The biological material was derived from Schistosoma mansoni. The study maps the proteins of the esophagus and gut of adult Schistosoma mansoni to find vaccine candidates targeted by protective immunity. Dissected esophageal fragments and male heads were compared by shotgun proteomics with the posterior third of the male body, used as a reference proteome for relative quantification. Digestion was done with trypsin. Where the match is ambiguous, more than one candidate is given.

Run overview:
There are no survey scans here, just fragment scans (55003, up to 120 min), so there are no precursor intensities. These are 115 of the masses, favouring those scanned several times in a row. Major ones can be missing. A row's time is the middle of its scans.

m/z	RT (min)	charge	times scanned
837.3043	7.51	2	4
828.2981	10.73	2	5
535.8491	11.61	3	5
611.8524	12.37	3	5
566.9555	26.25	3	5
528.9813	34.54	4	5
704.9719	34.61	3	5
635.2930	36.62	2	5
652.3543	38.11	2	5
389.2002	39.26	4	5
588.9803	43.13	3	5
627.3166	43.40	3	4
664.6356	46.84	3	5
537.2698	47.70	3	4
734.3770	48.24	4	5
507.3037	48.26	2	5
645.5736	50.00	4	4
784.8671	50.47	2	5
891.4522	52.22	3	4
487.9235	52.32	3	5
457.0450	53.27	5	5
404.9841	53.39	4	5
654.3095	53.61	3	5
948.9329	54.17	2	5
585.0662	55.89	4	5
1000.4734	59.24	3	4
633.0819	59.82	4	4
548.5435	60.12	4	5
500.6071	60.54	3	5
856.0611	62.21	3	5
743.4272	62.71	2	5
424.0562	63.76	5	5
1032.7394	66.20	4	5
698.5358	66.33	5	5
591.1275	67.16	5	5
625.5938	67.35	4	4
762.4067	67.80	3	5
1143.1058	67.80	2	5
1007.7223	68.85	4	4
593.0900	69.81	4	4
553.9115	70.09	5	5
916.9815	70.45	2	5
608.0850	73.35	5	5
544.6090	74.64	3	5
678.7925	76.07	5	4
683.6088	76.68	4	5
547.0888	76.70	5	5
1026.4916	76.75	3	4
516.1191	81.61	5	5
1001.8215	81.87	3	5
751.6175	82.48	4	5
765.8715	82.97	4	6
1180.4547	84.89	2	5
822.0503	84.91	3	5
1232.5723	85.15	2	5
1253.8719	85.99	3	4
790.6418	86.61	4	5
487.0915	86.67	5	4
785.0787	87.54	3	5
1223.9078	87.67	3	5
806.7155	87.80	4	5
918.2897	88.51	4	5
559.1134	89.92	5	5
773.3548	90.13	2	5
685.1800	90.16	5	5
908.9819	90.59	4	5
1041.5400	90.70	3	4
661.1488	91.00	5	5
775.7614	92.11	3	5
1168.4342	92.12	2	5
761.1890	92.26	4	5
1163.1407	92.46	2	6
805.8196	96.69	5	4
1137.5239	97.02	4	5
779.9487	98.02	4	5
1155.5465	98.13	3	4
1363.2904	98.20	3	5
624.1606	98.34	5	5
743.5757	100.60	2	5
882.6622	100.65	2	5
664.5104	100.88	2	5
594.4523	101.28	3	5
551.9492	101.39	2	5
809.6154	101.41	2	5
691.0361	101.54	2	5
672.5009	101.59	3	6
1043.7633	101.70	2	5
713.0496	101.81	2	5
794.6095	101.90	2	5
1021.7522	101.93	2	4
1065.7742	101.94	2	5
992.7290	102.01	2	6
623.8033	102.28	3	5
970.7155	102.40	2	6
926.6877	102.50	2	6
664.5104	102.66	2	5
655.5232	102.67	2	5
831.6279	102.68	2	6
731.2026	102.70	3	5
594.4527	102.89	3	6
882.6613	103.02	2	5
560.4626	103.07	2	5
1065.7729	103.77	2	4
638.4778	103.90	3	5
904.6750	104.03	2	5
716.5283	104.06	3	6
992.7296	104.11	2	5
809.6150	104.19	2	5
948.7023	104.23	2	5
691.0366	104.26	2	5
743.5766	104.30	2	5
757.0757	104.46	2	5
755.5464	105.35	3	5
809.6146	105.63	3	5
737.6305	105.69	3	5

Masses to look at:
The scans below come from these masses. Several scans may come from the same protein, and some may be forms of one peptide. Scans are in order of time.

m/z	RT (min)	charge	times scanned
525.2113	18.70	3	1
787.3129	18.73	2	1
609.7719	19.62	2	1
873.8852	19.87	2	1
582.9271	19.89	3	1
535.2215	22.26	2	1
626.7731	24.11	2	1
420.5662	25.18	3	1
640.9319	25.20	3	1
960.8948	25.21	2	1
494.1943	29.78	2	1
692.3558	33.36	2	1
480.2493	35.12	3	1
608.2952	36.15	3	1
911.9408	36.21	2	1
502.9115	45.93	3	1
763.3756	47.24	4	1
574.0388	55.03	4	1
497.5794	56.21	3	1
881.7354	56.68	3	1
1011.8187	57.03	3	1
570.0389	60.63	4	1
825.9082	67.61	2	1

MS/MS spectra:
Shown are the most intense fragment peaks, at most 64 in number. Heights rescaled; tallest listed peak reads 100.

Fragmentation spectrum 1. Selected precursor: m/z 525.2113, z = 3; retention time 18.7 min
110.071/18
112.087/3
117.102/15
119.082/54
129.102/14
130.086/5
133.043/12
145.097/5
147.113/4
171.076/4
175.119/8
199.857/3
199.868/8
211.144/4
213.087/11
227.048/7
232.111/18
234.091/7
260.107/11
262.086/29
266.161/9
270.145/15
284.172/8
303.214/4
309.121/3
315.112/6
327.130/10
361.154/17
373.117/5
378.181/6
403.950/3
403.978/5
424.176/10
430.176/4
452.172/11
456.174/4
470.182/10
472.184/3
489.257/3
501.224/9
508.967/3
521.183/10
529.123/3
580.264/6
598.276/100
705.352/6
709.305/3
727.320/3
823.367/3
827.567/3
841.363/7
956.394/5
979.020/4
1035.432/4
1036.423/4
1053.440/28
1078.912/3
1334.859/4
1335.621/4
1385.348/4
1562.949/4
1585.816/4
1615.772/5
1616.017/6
Candidate peptides:
#1 TC(cam)VC(cam)PDNEPGC(cam)HK, probability 0.99
Protein: Egf-like domain protein (A0A5K4ESR8)
Fragment matches:
m/z 110.071: Imm-H
m/z 129.102: y1-H2O
m/z 130.086: y1-NH3
m/z 133.043: Imm-C(cam)
m/z 147.113: y1
m/z 213.087: internal PD
m/z 232.111: internal C(cam)V-CO
m/z 234.091: a2
m/z 260.107: internal C(cam)V
m/z 262.086: b2
m/z 266.161: y2-H2O
m/z 284.172: y2
m/z 315.112: internal PGC(cam)
m/z 327.130: internal PDN
m/z 361.154: b3
m/z 373.117: internal C(cam)PD
m/z 452.172: internal PGC(cam)H
m/z 456.174: internal PDNE
m/z 470.182: y8-NH3 2+
m/z 472.184: internal VC(cam)PD
m/z 501.224: y4
m/z 521.183: b4
m/z 598.276: y5
m/z 709.305: y6-H2O
m/z 727.320: y6
m/z 841.363: y7
m/z 956.394: y8
m/z 1035.432: y9-H2O
m/z 1036.423: y9-NH3
m/z 1053.440: y9

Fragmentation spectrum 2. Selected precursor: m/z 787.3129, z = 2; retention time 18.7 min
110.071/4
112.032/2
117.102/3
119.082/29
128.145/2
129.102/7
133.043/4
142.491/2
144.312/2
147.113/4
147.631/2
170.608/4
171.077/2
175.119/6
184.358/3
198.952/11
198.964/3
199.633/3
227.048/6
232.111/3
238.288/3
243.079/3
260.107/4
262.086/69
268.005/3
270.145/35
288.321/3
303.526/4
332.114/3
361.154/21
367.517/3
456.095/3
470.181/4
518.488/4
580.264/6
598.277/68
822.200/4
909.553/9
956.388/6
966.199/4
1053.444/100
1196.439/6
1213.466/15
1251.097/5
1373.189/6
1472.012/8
Same neutral mass as scan 1, at another charge and at about the same time. Shared peaks include scan 1's b2, b3, y1, y5, y8 and y9.
Candidate peptides:
#1 TC(cam)VC(cam)PDNEPGC(cam)HK, probability 0.99
Protein: Egf-like domain protein (A0A5K4ESR8)
Fragment matches:
m/z 110.071: Imm-H
m/z 129.102: y1-H2O
m/z 133.043: Imm-C(cam)
m/z 147.113: y1
m/z 232.111: internal C(cam)V-CO
m/z 260.107: internal C(cam)V
m/z 262.086: b2
m/z 361.154: b3
m/z 470.181: y8-NH3 2+
m/z 598.277: y5
m/z 956.388: y8
m/z 1053.444: y9
m/z 1196.439: y10-NH3
m/z 1213.466: y10

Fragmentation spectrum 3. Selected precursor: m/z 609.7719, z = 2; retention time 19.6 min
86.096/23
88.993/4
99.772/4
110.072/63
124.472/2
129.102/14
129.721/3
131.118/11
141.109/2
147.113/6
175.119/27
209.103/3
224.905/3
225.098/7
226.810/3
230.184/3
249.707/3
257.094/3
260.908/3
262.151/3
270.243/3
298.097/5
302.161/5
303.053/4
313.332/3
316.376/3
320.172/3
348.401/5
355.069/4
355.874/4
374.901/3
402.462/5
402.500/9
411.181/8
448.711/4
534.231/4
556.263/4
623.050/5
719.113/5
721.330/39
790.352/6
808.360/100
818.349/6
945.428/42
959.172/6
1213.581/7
Candidate peptides:
#1 LC(cam)HSSAIC(cam)DR, probability 0.90
Protein: Egf-like domain protein (A0A5K4ESR8)
Fragment matches:
m/z 86.096: Imm-L/I
m/z 110.072: Imm-H
m/z 175.119: y1
m/z 225.098: internal HS
m/z 298.097: internal C(cam)H
m/z 411.181: b3
m/z 721.330: y6
m/z 790.352: y7-H2O
m/z 808.360: y7
m/z 945.428: y8

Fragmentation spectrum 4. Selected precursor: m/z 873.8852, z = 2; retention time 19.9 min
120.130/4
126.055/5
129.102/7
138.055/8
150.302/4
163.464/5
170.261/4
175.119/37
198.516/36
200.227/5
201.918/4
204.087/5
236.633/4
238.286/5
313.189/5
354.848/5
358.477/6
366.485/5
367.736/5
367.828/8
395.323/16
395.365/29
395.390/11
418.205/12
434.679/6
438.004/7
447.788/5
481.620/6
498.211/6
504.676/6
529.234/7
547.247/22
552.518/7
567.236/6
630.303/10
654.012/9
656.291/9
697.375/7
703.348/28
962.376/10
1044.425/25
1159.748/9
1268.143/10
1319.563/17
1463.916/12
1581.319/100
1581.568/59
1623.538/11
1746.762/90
Candidate peptides:
#1 LC(cam)HSSAIC(cam)DRENER, probability 0.90
Protein: Egf-like domain protein (A0A5K4ESR8)
Fragment matches:
m/z 175.119: y1
m/z 418.205: y3
m/z 498.211: b4
m/z 529.234: y4-H2O
m/z 547.247: y4
m/z 567.236: b5-H2O
m/z 703.348: y5
m/z 1044.425: b9
m/z 1319.563: y11-NH3
m/z 1746.762: parent

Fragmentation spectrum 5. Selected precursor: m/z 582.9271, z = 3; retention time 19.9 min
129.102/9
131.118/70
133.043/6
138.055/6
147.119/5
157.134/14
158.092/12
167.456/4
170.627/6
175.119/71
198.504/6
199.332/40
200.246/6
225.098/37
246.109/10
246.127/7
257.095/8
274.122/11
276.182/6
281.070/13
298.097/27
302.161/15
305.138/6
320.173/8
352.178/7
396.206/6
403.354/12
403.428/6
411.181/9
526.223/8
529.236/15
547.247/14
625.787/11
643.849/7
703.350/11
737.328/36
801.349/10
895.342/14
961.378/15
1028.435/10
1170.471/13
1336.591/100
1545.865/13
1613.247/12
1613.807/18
Same neutral mass as scan 4, at another charge and at about the same time. The peaks in common include that scan's y1, y4 and y5.
Candidate peptides:
#1 LC(cam)HSSAIC(cam)DRENER, probability 0.90
Protein: Egf-like domain protein (A0A5K4ESR8)
Fragment matches:
m/z 133.043: Imm-C(cam)
m/z 158.092: y1-NH3
m/z 175.119: y1
m/z 225.098: internal HS
m/z 246.109: internal SSA
m/z 246.127: a2
m/z 274.122: b2
m/z 298.097: internal C(cam)H
m/z 352.178: y5 2+
m/z 411.181: b3
m/z 529.236: y4-H2O
m/z 547.247: y4
m/z 703.350: y5
m/z 737.328: y12 2+
m/z 801.349: y6-NH3
m/z 961.378: y7-NH3
m/z 1336.591: y11

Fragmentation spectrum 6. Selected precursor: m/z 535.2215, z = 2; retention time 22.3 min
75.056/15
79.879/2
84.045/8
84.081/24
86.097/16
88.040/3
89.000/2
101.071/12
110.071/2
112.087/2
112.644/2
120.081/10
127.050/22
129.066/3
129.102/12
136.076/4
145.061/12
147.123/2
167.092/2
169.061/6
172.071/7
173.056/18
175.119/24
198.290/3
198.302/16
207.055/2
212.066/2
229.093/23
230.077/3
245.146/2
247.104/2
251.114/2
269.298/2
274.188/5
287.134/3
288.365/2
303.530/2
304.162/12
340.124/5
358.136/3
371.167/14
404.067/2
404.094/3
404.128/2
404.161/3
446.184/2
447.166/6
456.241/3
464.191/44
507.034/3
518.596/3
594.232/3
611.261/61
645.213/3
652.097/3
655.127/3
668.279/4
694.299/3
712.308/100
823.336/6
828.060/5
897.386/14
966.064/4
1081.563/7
Candidate peptides:
#1 GDGQTFC(cam)ER, probability 0.99
Protein: Egf-like domain protein (A0A5K4ESR8)
Fragment matches:
m/z 84.045: Imm-E-H2O
m/z 88.040: Imm-D
m/z 101.071: Imm-Q
m/z 112.087: Imm-R-NH3
m/z 120.081: Imm-F
m/z 145.061: a2
m/z 173.056: b2
m/z 175.119: y1
m/z 212.066: b3-H2O
m/z 230.077: b3
m/z 287.134: y2-NH3
m/z 304.162: y2
m/z 340.124: b4-H2O
m/z 358.136: b4
m/z 446.184: y3-H2O
m/z 447.166: y3-NH3
m/z 464.191: y3
m/z 594.232: y4-NH3
m/z 611.261: y4
m/z 694.299: y5-H2O
m/z 712.308: y5
m/z 823.336: y6-NH3
m/z 897.386: y7

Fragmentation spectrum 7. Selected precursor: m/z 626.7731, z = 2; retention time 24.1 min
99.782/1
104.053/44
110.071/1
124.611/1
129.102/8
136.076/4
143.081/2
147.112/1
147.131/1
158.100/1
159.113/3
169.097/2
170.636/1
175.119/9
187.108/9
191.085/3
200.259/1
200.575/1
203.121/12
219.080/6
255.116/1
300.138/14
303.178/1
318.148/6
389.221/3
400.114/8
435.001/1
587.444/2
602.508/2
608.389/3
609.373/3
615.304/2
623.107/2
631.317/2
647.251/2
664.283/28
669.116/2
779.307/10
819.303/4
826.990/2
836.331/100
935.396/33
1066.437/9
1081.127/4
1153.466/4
Candidate peptides:
#1 VSMVGDC(cam)NSQR, probability 0.99
Protein: Egf-like domain protein (A0A5K4ESR8)
Fragment matches:
m/z 104.053: Imm-M
m/z 159.113: a2
m/z 169.097: b2-H2O
m/z 175.119: y1
m/z 187.108: b2
m/z 191.085: internal SM-CO
m/z 219.080: internal SM
m/z 300.138: b3-H2O
m/z 303.178: y2
m/z 318.148: b3
m/z 647.251: y5-NH3
m/z 664.283: y5
m/z 779.307: y6
m/z 819.303: y7-NH3
m/z 836.331: y7
m/z 935.396: y8
m/z 1066.437: y9
m/z 1153.466: y10

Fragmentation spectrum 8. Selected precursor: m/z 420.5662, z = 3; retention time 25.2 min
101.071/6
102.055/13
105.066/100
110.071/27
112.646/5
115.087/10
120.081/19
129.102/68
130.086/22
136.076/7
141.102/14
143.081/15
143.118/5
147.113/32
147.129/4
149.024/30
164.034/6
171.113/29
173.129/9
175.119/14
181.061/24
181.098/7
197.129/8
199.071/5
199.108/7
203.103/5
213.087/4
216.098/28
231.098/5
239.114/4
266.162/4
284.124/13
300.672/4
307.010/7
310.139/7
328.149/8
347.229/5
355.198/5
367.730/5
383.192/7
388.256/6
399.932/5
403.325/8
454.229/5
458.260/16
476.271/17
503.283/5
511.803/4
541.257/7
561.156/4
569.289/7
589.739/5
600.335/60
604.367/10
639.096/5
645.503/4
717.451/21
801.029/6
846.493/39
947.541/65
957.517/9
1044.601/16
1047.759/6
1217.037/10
Candidate peptides:
#1 SQPTELKESIK, probability 0.99
Protein: Ecto-phosphodiesterase (PDE, C4QCZ2)
Fragment matches:
m/z 101.071: Imm-Q
m/z 102.055: Imm-E
m/z 129.102: y1-H2O
m/z 130.086: y1-NH3
m/z 147.113: y1
m/z 199.071: b2-NH3
m/z 216.098: b2
m/z 310.139: internal PTE-H2O
m/z 328.149: internal PTE
m/z 347.229: y3
m/z 458.260: y4-H2O
m/z 476.271: y4
m/z 604.367: y5
m/z 717.451: y6
m/z 846.493: y7
m/z 947.541: y8
m/z 1044.601: y9
Likely also present: AAVPDAVAK (2+, m/z 421.24): b2 143.081, y4 388.256, b5 454.229, y5 503.283, y6 600.335

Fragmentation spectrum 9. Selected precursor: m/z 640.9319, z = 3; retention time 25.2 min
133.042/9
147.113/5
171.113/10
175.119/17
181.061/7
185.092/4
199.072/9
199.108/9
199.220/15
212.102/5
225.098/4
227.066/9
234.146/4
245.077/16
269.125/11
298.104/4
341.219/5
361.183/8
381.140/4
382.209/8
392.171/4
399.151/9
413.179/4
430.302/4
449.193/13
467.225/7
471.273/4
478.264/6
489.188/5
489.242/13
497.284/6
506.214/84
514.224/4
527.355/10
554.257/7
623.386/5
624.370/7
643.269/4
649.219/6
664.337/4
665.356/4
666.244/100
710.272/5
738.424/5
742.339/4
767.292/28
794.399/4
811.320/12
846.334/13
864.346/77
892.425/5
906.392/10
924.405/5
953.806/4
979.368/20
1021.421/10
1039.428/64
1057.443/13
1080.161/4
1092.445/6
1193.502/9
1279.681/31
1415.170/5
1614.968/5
Candidate peptides:
#1 EDATSSHTIDPTC(cam)GGGC(cam)R, probability 0.99
Protein: Egf-like domain protein (A0A5K4ESR8)
Fragment matches:
m/z 133.042: Imm-C(cam)
m/z 171.113: internal PT-CO
m/z 175.119: y1
m/z 199.108: internal PT
m/z 225.098: y4 2+
m/z 227.066: b2-H2O
m/z 245.077: b2
m/z 298.104: b3-H2O
m/z 392.171: y3
m/z 399.151: b4-H2O
m/z 413.179: internal TSSH
m/z 449.193: y4
m/z 467.225: internal HTID
m/z 489.188: y5-NH3
m/z 506.214: y5
m/z 649.219: y6-NH3
m/z 666.244: y6
m/z 710.272: b7-H2O
m/z 767.292: y7
m/z 811.320: b8-H2O
m/z 846.334: y8-H2O
m/z 864.346: y8
m/z 924.405: b9-H2O
m/z 979.368: y9
m/z 1039.428: b10-H2O
m/z 1057.443: b10
m/z 1092.445: y10
m/z 1193.502: y11

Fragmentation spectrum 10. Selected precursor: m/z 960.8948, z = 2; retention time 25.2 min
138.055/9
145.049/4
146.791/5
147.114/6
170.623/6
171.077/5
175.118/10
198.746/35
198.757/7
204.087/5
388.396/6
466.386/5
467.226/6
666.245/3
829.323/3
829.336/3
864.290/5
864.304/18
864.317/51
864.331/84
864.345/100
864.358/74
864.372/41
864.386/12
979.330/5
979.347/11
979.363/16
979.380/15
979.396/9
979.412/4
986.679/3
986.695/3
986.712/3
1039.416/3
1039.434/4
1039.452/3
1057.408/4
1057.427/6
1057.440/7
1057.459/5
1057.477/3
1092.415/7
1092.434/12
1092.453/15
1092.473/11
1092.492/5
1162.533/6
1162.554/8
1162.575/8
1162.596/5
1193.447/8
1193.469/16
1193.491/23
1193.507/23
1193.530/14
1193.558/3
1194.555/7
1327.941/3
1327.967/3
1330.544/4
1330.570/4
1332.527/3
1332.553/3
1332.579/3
The same neutral mass as scan 9, in a different charge state and at about the same time. The peaks in common include scan 9's b10, y1, y6, y8, y9, y10 and y11.
Candidate peptides:
#1 EDATSSHTIDPTC(cam)GGGC(cam)R, probability 0.90
Protein: Egf-like domain protein (A0A5K4ESR8)
Fragment matches:
m/z 175.118: y1
m/z 467.226: internal HTID
m/z 666.245: y6
m/z 829.336: b8
m/z 864.345: y8
m/z 979.380: y9
m/z 1039.434: b10-H2O
m/z 1057.440: b10
m/z 1092.453: y10
m/z 1193.507: y11
m/z 1330.570: y12

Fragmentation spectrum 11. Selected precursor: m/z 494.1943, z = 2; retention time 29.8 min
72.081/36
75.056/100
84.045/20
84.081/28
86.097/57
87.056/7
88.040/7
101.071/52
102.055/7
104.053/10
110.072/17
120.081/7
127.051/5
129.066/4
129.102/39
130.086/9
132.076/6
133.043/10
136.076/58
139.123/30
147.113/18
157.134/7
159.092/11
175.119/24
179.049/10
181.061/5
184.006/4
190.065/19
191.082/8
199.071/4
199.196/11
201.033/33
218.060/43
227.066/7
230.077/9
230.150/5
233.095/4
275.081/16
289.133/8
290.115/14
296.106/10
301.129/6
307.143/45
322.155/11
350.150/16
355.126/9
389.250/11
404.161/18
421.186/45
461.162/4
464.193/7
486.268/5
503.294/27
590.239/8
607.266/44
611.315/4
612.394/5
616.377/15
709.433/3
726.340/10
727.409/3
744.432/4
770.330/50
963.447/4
Candidate peptides:
#1 GC(cam)YWNC(cam)K, probability 0.99
Protein: Egf-like domain protein (A0A5K4ESR8)
Fragment matches:
m/z 84.081: Imm-K-NH3
m/z 87.056: Imm-N
m/z 129.102: y1-H2O
m/z 130.086: y1-NH3
m/z 133.043: Imm-C(cam)
m/z 136.076: Imm-Y
m/z 147.113: y1
m/z 159.092: Imm-W
m/z 190.065: a2
m/z 218.060: b2
m/z 289.133: y2-H2O
m/z 290.115: y2-NH3
m/z 307.143: y2
m/z 404.161: y3-NH3
m/z 421.186: y3
m/z 461.162: internal WNC(cam)
m/z 464.193: internal YWN
m/z 590.239: y4-NH3
m/z 607.266: y4
m/z 770.330: y5

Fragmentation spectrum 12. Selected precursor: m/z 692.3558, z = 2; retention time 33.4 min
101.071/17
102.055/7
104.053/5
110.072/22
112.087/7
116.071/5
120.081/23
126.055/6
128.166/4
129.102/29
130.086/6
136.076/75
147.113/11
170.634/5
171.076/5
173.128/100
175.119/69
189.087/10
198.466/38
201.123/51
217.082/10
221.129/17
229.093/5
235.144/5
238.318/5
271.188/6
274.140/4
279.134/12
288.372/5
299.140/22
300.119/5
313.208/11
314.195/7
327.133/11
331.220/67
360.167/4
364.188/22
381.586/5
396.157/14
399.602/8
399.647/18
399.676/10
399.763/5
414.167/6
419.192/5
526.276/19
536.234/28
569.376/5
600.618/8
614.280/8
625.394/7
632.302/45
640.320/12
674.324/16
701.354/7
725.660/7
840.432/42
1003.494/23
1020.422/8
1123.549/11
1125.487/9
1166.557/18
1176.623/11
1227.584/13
Candidate peptides:
#1 TVYYSINPDRR, probability 0.99
Protein: Egf-like domain protein (A0A5K4ESR8)
Fragment matches:
m/z 112.087: Imm-R-NH3
m/z 136.076: Imm-Y
m/z 173.128: a2
m/z 175.119: y1
m/z 201.123: b2
m/z 299.140: internal YY-CO
m/z 313.208: y2-H2O
m/z 314.195: y2-NH3
m/z 327.133: internal YY
m/z 331.220: y2
m/z 364.188: b3
m/z 396.157: internal YYS-H2O
m/z 414.167: internal YYS
m/z 526.276: y4-NH3
m/z 614.280: b5
m/z 640.320: y5-NH3
m/z 840.432: y7-NH3
m/z 1003.494: y8-NH3
m/z 1166.557: y9-NH3

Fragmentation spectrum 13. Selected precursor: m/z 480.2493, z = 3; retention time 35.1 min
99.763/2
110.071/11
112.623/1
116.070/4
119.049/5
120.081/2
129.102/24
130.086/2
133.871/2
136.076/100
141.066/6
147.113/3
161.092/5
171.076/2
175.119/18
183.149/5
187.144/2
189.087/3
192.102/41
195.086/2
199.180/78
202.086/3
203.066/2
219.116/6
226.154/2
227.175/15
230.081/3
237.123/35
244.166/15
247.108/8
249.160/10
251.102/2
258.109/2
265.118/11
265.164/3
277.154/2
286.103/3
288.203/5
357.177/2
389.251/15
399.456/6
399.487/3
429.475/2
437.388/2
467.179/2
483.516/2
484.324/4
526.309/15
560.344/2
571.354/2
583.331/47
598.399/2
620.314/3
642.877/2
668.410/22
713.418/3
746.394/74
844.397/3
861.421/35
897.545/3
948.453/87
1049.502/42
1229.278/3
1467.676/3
Candidate peptides:
#1 IIYTSDYGHTIR, probability 0.99
Protein: Egf-like domain protein (A0A5K4ESR8)
Fragment matches:
m/z 110.071: Imm-H
m/z 136.076: Imm-Y
m/z 161.092: internal TS-CO
m/z 171.076: internal TS-H2O
m/z 175.119: y1
m/z 189.087: internal TS
m/z 195.086: internal GH
m/z 199.180: a2
m/z 203.066: internal SD
m/z 227.175: b2
m/z 237.123: internal YT-CO
m/z 247.108: internal YT-H2O
m/z 249.160: internal IY-CO
m/z 265.118: internal YT
m/z 277.154: internal IY
m/z 288.203: y2
m/z 389.251: y3
m/z 467.179: internal YTSD
m/z 526.309: y4
m/z 583.331: y5
m/z 746.394: y6
m/z 844.397: y7-NH3
m/z 861.421: y7
m/z 948.453: y8
m/z 1049.502: y9

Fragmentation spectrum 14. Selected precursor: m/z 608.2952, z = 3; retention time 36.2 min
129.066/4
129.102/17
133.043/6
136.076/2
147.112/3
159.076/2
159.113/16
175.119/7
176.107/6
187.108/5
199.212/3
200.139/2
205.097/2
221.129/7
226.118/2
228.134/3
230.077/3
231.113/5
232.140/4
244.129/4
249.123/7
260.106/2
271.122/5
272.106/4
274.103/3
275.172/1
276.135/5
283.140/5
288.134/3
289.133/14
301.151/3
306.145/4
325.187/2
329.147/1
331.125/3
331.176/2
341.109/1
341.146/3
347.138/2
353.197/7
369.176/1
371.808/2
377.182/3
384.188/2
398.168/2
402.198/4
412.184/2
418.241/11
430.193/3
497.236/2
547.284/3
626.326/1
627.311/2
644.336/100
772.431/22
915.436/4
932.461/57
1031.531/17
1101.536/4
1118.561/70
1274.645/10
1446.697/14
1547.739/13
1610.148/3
Candidate peptides:
#1 AGFTGDGVSVC(cam)KPESVGR, probability 0.99
Protein: Egf-like domain protein (A0A5K4ESR8)
Fragment matches:
m/z 129.066: b2
m/z 133.043: Imm-C(cam)
m/z 159.076: internal TG
m/z 159.113: internal VS-CO
m/z 175.119: y1
m/z 187.108: internal VS
m/z 205.097: internal GF
m/z 221.129: internal FT-CO
m/z 226.118: internal GVS-H2O
m/z 230.077: internal GDG
m/z 231.113: internal FT-H2O
m/z 232.140: y2
m/z 244.129: internal GVS
m/z 249.123: internal FT
m/z 260.106: internal VC(cam)
m/z 274.103: internal TGD
m/z 276.135: b3
m/z 288.134: internal GFT-H2O
m/z 289.133: internal C(cam)K
m/z 306.145: internal GFT
m/z 329.147: internal GDGV
m/z 331.125: internal TGDG
m/z 347.138: internal SVC(cam)
m/z 377.182: b4
m/z 418.241: y4
m/z 547.284: y5
m/z 626.326: y6-H2O
m/z 627.311: y6-NH3
m/z 644.336: y6
m/z 772.431: y7
m/z 915.436: y8-NH3
m/z 932.461: y8
m/z 1031.531: y9
m/z 1101.536: y10-NH3
m/z 1118.561: y10
m/z 1274.645: y12
m/z 1446.697: y14
m/z 1547.739: y15

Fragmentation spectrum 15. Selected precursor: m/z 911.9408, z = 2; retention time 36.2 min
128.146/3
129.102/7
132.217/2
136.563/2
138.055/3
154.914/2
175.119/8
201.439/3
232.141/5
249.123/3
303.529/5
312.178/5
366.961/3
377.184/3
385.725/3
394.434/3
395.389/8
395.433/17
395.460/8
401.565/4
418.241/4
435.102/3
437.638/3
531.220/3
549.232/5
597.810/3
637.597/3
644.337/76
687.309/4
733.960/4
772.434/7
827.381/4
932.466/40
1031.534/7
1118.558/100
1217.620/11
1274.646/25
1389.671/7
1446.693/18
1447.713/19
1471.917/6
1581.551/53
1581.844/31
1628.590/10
The same neutral mass as scan 14, at another charge and at about the same time. Recurring here: that scan's y4, y6, y7, y8, y9, y10, y12 and y14.
Candidate peptides:
#1 AGFTGDGVSVC(cam)KPESVGR, probability 0.99
Protein: Egf-like domain protein (A0A5K4ESR8)
Fragment matches:
m/z 175.119: y1
m/z 232.141: y2
m/z 249.123: internal FT
m/z 377.184: b4
m/z 418.241: y4
m/z 531.220: b6-H2O
m/z 549.232: b6
m/z 644.337: y6
m/z 687.309: b8-H2O
m/z 772.434: y7
m/z 932.466: y8
m/z 1031.534: y9
m/z 1118.558: y10
m/z 1217.620: y11
m/z 1274.646: y12
m/z 1389.671: y13
m/z 1446.693: y14

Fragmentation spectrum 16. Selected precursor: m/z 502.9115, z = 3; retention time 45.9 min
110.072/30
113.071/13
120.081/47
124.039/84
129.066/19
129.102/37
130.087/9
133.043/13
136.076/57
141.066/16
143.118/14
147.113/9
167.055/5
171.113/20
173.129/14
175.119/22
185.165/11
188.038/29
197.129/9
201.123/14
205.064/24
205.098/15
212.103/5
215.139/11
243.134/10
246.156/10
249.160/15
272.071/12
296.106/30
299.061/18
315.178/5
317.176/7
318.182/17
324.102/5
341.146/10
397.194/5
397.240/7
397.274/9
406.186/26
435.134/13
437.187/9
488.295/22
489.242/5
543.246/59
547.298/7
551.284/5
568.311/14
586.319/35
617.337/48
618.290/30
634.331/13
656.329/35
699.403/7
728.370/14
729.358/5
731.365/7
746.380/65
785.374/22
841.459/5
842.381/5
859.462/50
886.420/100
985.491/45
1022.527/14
Candidate peptides:
#1 GM(ox)FGLVTELHC(cam)AR, probability 0.99
Protein: Egf-like domain protein (A0A5K4ESR8)
Fragment matches:
m/z 110.072: Imm-H
m/z 120.081: Imm-F
m/z 133.043: Imm-C(cam)
m/z 141.066: b2-CH4SO
m/z 175.119: y1
m/z 205.064: b2
m/z 246.156: y2
m/z 318.182: internal FGL
m/z 406.186: y3
m/z 543.246: y4
m/z 656.329: y5
m/z 785.374: y6
m/z 886.420: y7
m/z 985.491: y8
Likely also present: KQLESLQC(cam)YLEEANRK (4+, m/z 503.01): y1 147.113, y4 488.295, b5 586.319, y5 617.337, b6 699.403, y6 746.380, y7 859.462, y8 1022.527

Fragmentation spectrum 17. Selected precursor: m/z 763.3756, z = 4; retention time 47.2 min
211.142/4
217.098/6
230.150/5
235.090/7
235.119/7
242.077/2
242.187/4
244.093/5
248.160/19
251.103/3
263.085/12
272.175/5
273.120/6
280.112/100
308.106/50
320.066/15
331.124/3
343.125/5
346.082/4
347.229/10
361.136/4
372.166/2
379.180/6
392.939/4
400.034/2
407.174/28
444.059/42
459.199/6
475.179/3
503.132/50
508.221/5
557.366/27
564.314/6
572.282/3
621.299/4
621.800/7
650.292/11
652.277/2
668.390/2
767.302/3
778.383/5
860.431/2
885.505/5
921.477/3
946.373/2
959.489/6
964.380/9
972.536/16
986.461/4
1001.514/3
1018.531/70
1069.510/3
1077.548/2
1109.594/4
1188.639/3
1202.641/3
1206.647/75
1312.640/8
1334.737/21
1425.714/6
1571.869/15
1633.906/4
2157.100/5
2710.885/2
Candidate peptides:
#1 C(cam)FVTGSDQSYSGQWIKPHSAQEPIVTK, probability 0.99
Protein: Egf-like domain protein (A0A5K4ESR8)
Fragment matches:
m/z 211.142: internal PI
m/z 230.150: y2-H2O
m/z 235.119: internal PH
m/z 242.187: internal IK
m/z 244.093: internal DQ
m/z 248.160: y2
m/z 251.103: internal SY
m/z 273.120: internal SGQ
m/z 280.112: a2
m/z 308.106: b2
m/z 331.124: internal SDQ
m/z 347.229: y3
m/z 361.136: internal TGSD
m/z 372.166: internal GQW
m/z 379.180: a3
m/z 407.174: b3
m/z 459.199: internal SGQW
m/z 508.221: b4
m/z 557.366: y5
m/z 650.292: internal PHSAQE
m/z 652.277: b6
m/z 767.302: b7
m/z 885.505: y8
m/z 964.380: b9-H2O
m/z 972.536: y9
m/z 1109.594: y10
m/z 1188.639: y11-H2O
m/z 1206.647: y11
m/z 1334.737: y12
m/z 1633.906: y14

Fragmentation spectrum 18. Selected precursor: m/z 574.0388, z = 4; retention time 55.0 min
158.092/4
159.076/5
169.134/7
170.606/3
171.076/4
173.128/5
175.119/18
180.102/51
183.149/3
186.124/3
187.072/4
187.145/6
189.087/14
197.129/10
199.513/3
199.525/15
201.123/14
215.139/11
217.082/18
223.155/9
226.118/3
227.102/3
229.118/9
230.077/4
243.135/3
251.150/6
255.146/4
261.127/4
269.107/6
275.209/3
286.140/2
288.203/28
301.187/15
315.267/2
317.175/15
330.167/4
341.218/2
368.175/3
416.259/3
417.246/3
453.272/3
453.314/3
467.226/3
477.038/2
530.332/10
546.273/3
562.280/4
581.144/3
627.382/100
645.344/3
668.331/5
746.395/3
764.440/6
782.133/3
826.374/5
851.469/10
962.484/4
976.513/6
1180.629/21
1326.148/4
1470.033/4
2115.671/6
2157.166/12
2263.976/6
Candidate peptides:
#1 IM(ox)GEGEVMHITDISHPLELR, probability 0.85
#2 IMGEGEVM(ox)HITDISHPLELR, probability 0.05
Protein: Egf-like domain protein (A0A5K4ESR8)
Fragment matches (best match):
m/z 158.092: y1-NH3
m/z 175.119: y1
m/z 197.129: b2-CH4SO
m/z 261.127: b2
m/z 286.140: internal GEV
m/z 288.203: y2
m/z 330.167: internal ITD
m/z 368.175: internal VMH
m/z 417.246: y3
m/z 453.272: internal PLEL
m/z 467.226: internal HITD
m/z 530.332: y4
m/z 627.382: y5
m/z 764.440: y6
m/z 851.469: y7
m/z 1180.629: y10

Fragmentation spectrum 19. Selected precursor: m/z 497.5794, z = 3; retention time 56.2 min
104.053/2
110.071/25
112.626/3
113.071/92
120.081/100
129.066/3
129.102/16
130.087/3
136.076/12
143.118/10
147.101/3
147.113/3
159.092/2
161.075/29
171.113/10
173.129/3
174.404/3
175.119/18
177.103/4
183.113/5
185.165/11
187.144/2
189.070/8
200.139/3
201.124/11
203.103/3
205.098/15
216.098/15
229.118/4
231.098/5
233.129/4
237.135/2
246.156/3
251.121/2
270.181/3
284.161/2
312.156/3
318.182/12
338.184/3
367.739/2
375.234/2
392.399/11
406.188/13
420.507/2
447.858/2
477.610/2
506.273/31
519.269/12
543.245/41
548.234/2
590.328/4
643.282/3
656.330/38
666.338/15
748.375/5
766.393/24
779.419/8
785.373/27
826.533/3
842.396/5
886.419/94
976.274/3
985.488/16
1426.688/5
Against scan 16, this peptide measures about 16.00 Da lighter. Recurring here: that scan's y1, y2, y3, y4, y5, y6, y7 and y8. Moved by the same mass: that scan's b2 to 189.070.
Candidate peptides:
#1 GMFGLVTELHC(cam)AR, probability 0.99
Protein: Egf-like domain protein (A0A5K4ESR8)
Fragment matches:
m/z 104.053: Imm-M
m/z 110.071: Imm-H
m/z 120.081: Imm-F
m/z 143.118: internal GL-CO
m/z 161.075: a2
m/z 171.113: internal GL
m/z 173.129: internal VT-CO
m/z 175.119: y1
m/z 177.103: internal FG-CO
m/z 183.113: internal VT-H2O
m/z 189.070: b2
m/z 201.124: internal VT
m/z 203.103: internal TE-CO
m/z 205.098: internal FG
m/z 231.098: internal TE
m/z 246.156: y2
m/z 270.181: internal GLV
m/z 318.182: internal FGL
m/z 406.188: y3
m/z 543.245: y4
m/z 656.330: y5
m/z 785.373: y6
m/z 886.419: y7
m/z 985.488: y8

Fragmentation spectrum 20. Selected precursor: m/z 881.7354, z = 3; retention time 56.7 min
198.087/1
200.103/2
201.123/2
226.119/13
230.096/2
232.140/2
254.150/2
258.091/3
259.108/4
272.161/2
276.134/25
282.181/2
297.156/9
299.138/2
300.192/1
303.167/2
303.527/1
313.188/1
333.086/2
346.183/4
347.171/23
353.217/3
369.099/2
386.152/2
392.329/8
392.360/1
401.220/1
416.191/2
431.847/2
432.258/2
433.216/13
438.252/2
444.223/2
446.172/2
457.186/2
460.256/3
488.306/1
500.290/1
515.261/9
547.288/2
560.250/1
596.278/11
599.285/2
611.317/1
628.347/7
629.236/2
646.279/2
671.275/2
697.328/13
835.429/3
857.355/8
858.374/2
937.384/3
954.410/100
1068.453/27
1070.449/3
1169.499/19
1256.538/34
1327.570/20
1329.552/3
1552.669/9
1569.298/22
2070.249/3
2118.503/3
Candidate peptides:
#1 FQALSVLGDC(cam)PQASTNPC(cam)TYSNGR, probability 0.99
Protein: Egf-like domain protein (A0A5K4ESR8)
Fragment matches:
m/z 200.103: internal QA
m/z 201.123: internal LS
m/z 226.119: internal PQ
m/z 230.096: internal C(cam)P-CO
m/z 232.140: y2
m/z 254.150: internal ALS-H2O
m/z 258.091: internal C(cam)P
m/z 259.108: b2-NH3
m/z 272.161: internal ALS
m/z 276.134: b2
m/z 282.181: internal LSV-H2O
m/z 297.156: internal PQA
m/z 300.192: internal LSV
m/z 313.188: internal QAL
m/z 333.086: internal GDC(cam)
m/z 346.183: y3
m/z 347.171: b3
m/z 386.152: internal C(cam)PQ
m/z 416.191: y4-NH3
m/z 432.258: a4
m/z 433.216: y4
m/z 446.172: internal LGDC(cam)
m/z 457.186: internal C(cam)PQA
m/z 460.256: b4
m/z 547.288: b5
m/z 596.278: y5
m/z 628.347: b6-H2O
m/z 697.328: y6
m/z 857.355: y7
m/z 937.384: y8-NH3
m/z 954.410: y8
m/z 1068.453: y9
m/z 1169.499: y10
m/z 1256.538: y11
m/z 1327.570: y12
m/z 1552.669: y14

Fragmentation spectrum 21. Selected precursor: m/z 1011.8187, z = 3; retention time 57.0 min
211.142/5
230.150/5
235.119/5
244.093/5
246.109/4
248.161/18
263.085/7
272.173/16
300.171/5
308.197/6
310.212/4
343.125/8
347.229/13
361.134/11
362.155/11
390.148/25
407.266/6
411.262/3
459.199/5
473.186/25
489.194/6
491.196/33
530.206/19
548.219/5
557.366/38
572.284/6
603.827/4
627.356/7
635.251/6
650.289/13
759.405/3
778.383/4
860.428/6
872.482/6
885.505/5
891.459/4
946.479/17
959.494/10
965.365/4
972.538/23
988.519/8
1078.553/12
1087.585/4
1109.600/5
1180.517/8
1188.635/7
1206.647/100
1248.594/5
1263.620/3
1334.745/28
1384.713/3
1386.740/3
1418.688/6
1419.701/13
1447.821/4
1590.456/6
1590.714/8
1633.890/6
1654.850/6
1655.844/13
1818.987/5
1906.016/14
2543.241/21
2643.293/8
Compared with scan 17, the neutral mass is about 17.04 Da lighter. Recurring here: scan 17's y3, y5, y8, y9, y10, y11, y12 and y14. Moved by the same mass: scan 17's b6 to 635.251.
Candidate peptides:
#1 C(pyrocam)FVTGSDQSYSGQWIKPHSAQEPIVTK, probability 0.70
Protein: Egf-like domain protein (A0A5K4ESR8), if the peptide is right
Fragment matches:
m/z 211.142: internal PI
m/z 230.150: y2-H2O
m/z 235.119: internal PH
m/z 244.093: internal DQ
m/z 246.109: internal TGS
m/z 248.161: y2
m/z 263.085: a2
m/z 300.171: internal WI
m/z 310.212: internal PIV
m/z 347.229: y3
m/z 361.134: internal TGSD
m/z 362.155: a3
m/z 390.148: b3
m/z 411.262: internal PIVT
m/z 459.199: internal SGQW
m/z 473.186: b4-H2O
m/z 491.196: b4
m/z 530.206: b5-H2O
m/z 548.219: b5
m/z 557.366: y5
m/z 603.827: y11 2+
m/z 635.251: b6
m/z 650.289: internal PHSAQE
m/z 872.482: y15-H2O 2+
m/z 885.505: y8
m/z 965.365: b9
m/z 972.538: y9
m/z 1078.553: y19 2+
m/z 1109.600: y10
m/z 1188.635: y11-H2O
m/z 1206.647: y11
m/z 1263.620: y23-NH3 2+
m/z 1334.745: y12
m/z 1447.821: y13
m/z 1633.890: y14
m/z 1818.987: y16
m/z 1906.016: y17
m/z 2543.241: y23

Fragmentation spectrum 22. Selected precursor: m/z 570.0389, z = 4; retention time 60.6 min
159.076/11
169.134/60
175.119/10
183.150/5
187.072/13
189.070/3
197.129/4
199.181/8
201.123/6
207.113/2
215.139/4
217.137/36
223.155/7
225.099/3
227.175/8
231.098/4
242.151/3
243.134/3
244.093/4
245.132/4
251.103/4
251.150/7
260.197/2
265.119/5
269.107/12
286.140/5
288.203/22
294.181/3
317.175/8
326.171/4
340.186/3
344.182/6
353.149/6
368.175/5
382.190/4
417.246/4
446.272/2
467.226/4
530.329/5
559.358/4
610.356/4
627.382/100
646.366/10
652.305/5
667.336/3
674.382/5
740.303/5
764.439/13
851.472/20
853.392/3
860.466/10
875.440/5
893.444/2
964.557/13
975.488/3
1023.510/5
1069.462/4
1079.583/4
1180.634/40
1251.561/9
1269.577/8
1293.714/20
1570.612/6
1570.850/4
Relative to scan 18, the neutral mass is about 16.00 Da lighter. The peaks in common include scan 18's y1, y2, y3, y4, y5, y6, y7 and y10. Shifted by that mass: scan 18's b2 to 245.132.
Candidate peptides:
#1 IMGEGEVMHITDISHPLELR, probability 0.99
Protein: Egf-like domain protein (A0A5K4ESR8)
Fragment matches:
m/z 159.076: internal GE-CO
m/z 175.119: y1
m/z 187.072: internal GE
m/z 189.070: internal MG
m/z 197.129: internal IT-H2O
m/z 201.123: internal IS
m/z 215.139: internal IT
m/z 217.137: a2
m/z 223.155: internal HI-CO
m/z 225.099: internal SH
m/z 243.134: internal LE
m/z 244.093: internal GEG
m/z 245.132: b2
m/z 251.150: internal HI
m/z 269.107: internal MH
m/z 286.140: internal GEV
m/z 288.203: y2
m/z 340.186: internal PLE
m/z 368.175: internal VMH
m/z 382.190: internal MHI
m/z 417.246: y3
m/z 467.226: internal HITD
m/z 530.329: y4
m/z 610.356: y5-NH3
m/z 627.382: y5
m/z 764.439: y6
m/z 851.472: y7
m/z 964.557: y8
m/z 1079.583: y9
m/z 1180.634: y10
m/z 1293.714: y11

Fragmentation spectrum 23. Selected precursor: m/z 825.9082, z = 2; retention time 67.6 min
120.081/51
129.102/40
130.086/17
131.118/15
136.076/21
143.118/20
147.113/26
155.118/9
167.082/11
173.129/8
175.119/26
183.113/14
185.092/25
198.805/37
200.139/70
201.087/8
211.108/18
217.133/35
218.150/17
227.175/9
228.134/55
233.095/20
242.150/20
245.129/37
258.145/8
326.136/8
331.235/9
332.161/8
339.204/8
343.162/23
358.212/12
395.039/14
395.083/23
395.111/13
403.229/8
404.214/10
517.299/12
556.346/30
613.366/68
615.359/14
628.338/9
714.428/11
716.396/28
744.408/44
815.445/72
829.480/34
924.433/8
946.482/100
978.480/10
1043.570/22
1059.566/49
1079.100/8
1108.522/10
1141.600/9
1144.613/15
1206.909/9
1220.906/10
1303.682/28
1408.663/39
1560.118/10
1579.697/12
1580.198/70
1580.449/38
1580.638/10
Candidate peptides:
#1 EMSPFLMAMGPQIAK, probability 0.99
Protein: Ecto-phosphodiesterase (PDE, C4QCZ2)
Fragment matches:
m/z 120.081: Imm-F
m/z 129.102: y1-H2O
m/z 130.086: y1-NH3
m/z 147.113: y1
m/z 200.139: y2-H2O
m/z 218.150: y2
m/z 233.095: a2
m/z 331.235: y3
m/z 332.161: internal SPF
m/z 339.204: internal PQI
m/z 358.212: internal PFL
m/z 556.346: y5
m/z 613.366: y6
m/z 744.408: y7
m/z 815.445: y8
m/z 946.482: y9
m/z 1059.566: y10
m/z 1303.682: y12
Likely also present: NLDYTDVLAQLQEK (2+, m/z 825.43): b2 228.134, b3 343.162, y3 404.214, y4 517.299, y6 716.396, y7 829.480, y9 1043.570

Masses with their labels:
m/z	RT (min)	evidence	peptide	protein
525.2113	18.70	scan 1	TC(cam)VC(cam)PDNEPGC(cam)HK	Egf-like domain protein (A0A5K4ESR8)
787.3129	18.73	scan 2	TC(cam)VC(cam)PDNEPGC(cam)HK	Egf-like domain protein (A0A5K4ESR8)
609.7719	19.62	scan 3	LC(cam)HSSAIC(cam)DR	Egf-like domain protein (A0A5K4ESR8)
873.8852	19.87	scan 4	LC(cam)HSSAIC(cam)DRENER	Egf-like domain protein (A0A5K4ESR8)
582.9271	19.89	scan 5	LC(cam)HSSAIC(cam)DRENER	Egf-like domain protein (A0A5K4ESR8)
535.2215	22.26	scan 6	GDGQTFC(cam)ER	Egf-like domain protein (A0A5K4ESR8)
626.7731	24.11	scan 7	VSMVGDC(cam)NSQR	Egf-like domain protein (A0A5K4ESR8)
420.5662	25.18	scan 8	SQPTELKESIK	PDE
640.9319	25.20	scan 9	EDATSSHTIDPTC(cam)GGGC(cam)R	Egf-like domain protein (A0A5K4ESR8)
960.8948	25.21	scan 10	EDATSSHTIDPTC(cam)GGGC(cam)R	Egf-like domain protein (A0A5K4ESR8)
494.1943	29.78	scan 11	GC(cam)YWNC(cam)K	Egf-like domain protein (A0A5K4ESR8)
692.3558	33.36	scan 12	TVYYSINPDRR	Egf-like domain protein (A0A5K4ESR8)
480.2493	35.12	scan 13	IIYTSDYGHTIR	Egf-like domain protein (A0A5K4ESR8)
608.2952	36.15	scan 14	AGFTGDGVSVC(cam)KPESVGR	Egf-like domain protein (A0A5K4ESR8)
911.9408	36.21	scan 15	AGFTGDGVSVC(cam)KPESVGR	Egf-like domain protein (A0A5K4ESR8)
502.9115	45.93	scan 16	GM(ox)FGLVTELHC(cam)AR	Egf-like domain protein (A0A5K4ESR8)
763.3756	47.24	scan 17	C(cam)FVTGSDQSYSGQWIKPHSAQEPIVTK	Egf-like domain protein (A0A5K4ESR8)
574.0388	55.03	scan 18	IM(ox)GEGEVMHITDISHPLELR (site uncertain)	Egf-like domain protein (A0A5K4ESR8)
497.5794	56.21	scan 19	GMFGLVTELHC(cam)AR	Egf-like domain protein (A0A5K4ESR8)
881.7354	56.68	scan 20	FQALSVLGDC(cam)PQASTNPC(cam)TYSNGR	Egf-like domain protein (A0A5K4ESR8)
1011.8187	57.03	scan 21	C(pyrocam)FVTGSDQSYSGQWIKPHSAQEPIVTK (uncertain)	Egf-like domain protein (A0A5K4ESR8), if the peptide is right
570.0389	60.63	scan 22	IMGEGEVMHITDISHPLELR	Egf-like domain protein (A0A5K4ESR8)
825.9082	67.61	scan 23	EMSPFLMAMGPQIAK	PDE

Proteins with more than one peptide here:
- Scans 1, 2, 3, 4, 5, 6, 7, 9, 10, 11, 12, 13, 14, 15, 16, 17, 18, 19, 20 and 22: 14 peptides of Egf-like domain protein (A0A5K4ESR8). These scans cover residues 1617-1652, 1678-1698, 1707-1715, 1727-1773, 1856-1878, 2027-2039, 2081-2091, 2103-2126 and 2141-2153 of its 2155 residues. Scan 21 may belong here too.
- Scans 8 and 23: 2 peptides of Ecto-phosphodiesterase (PDE, C4QCZ2). These scans cover residues 370-395 of its 458 residues.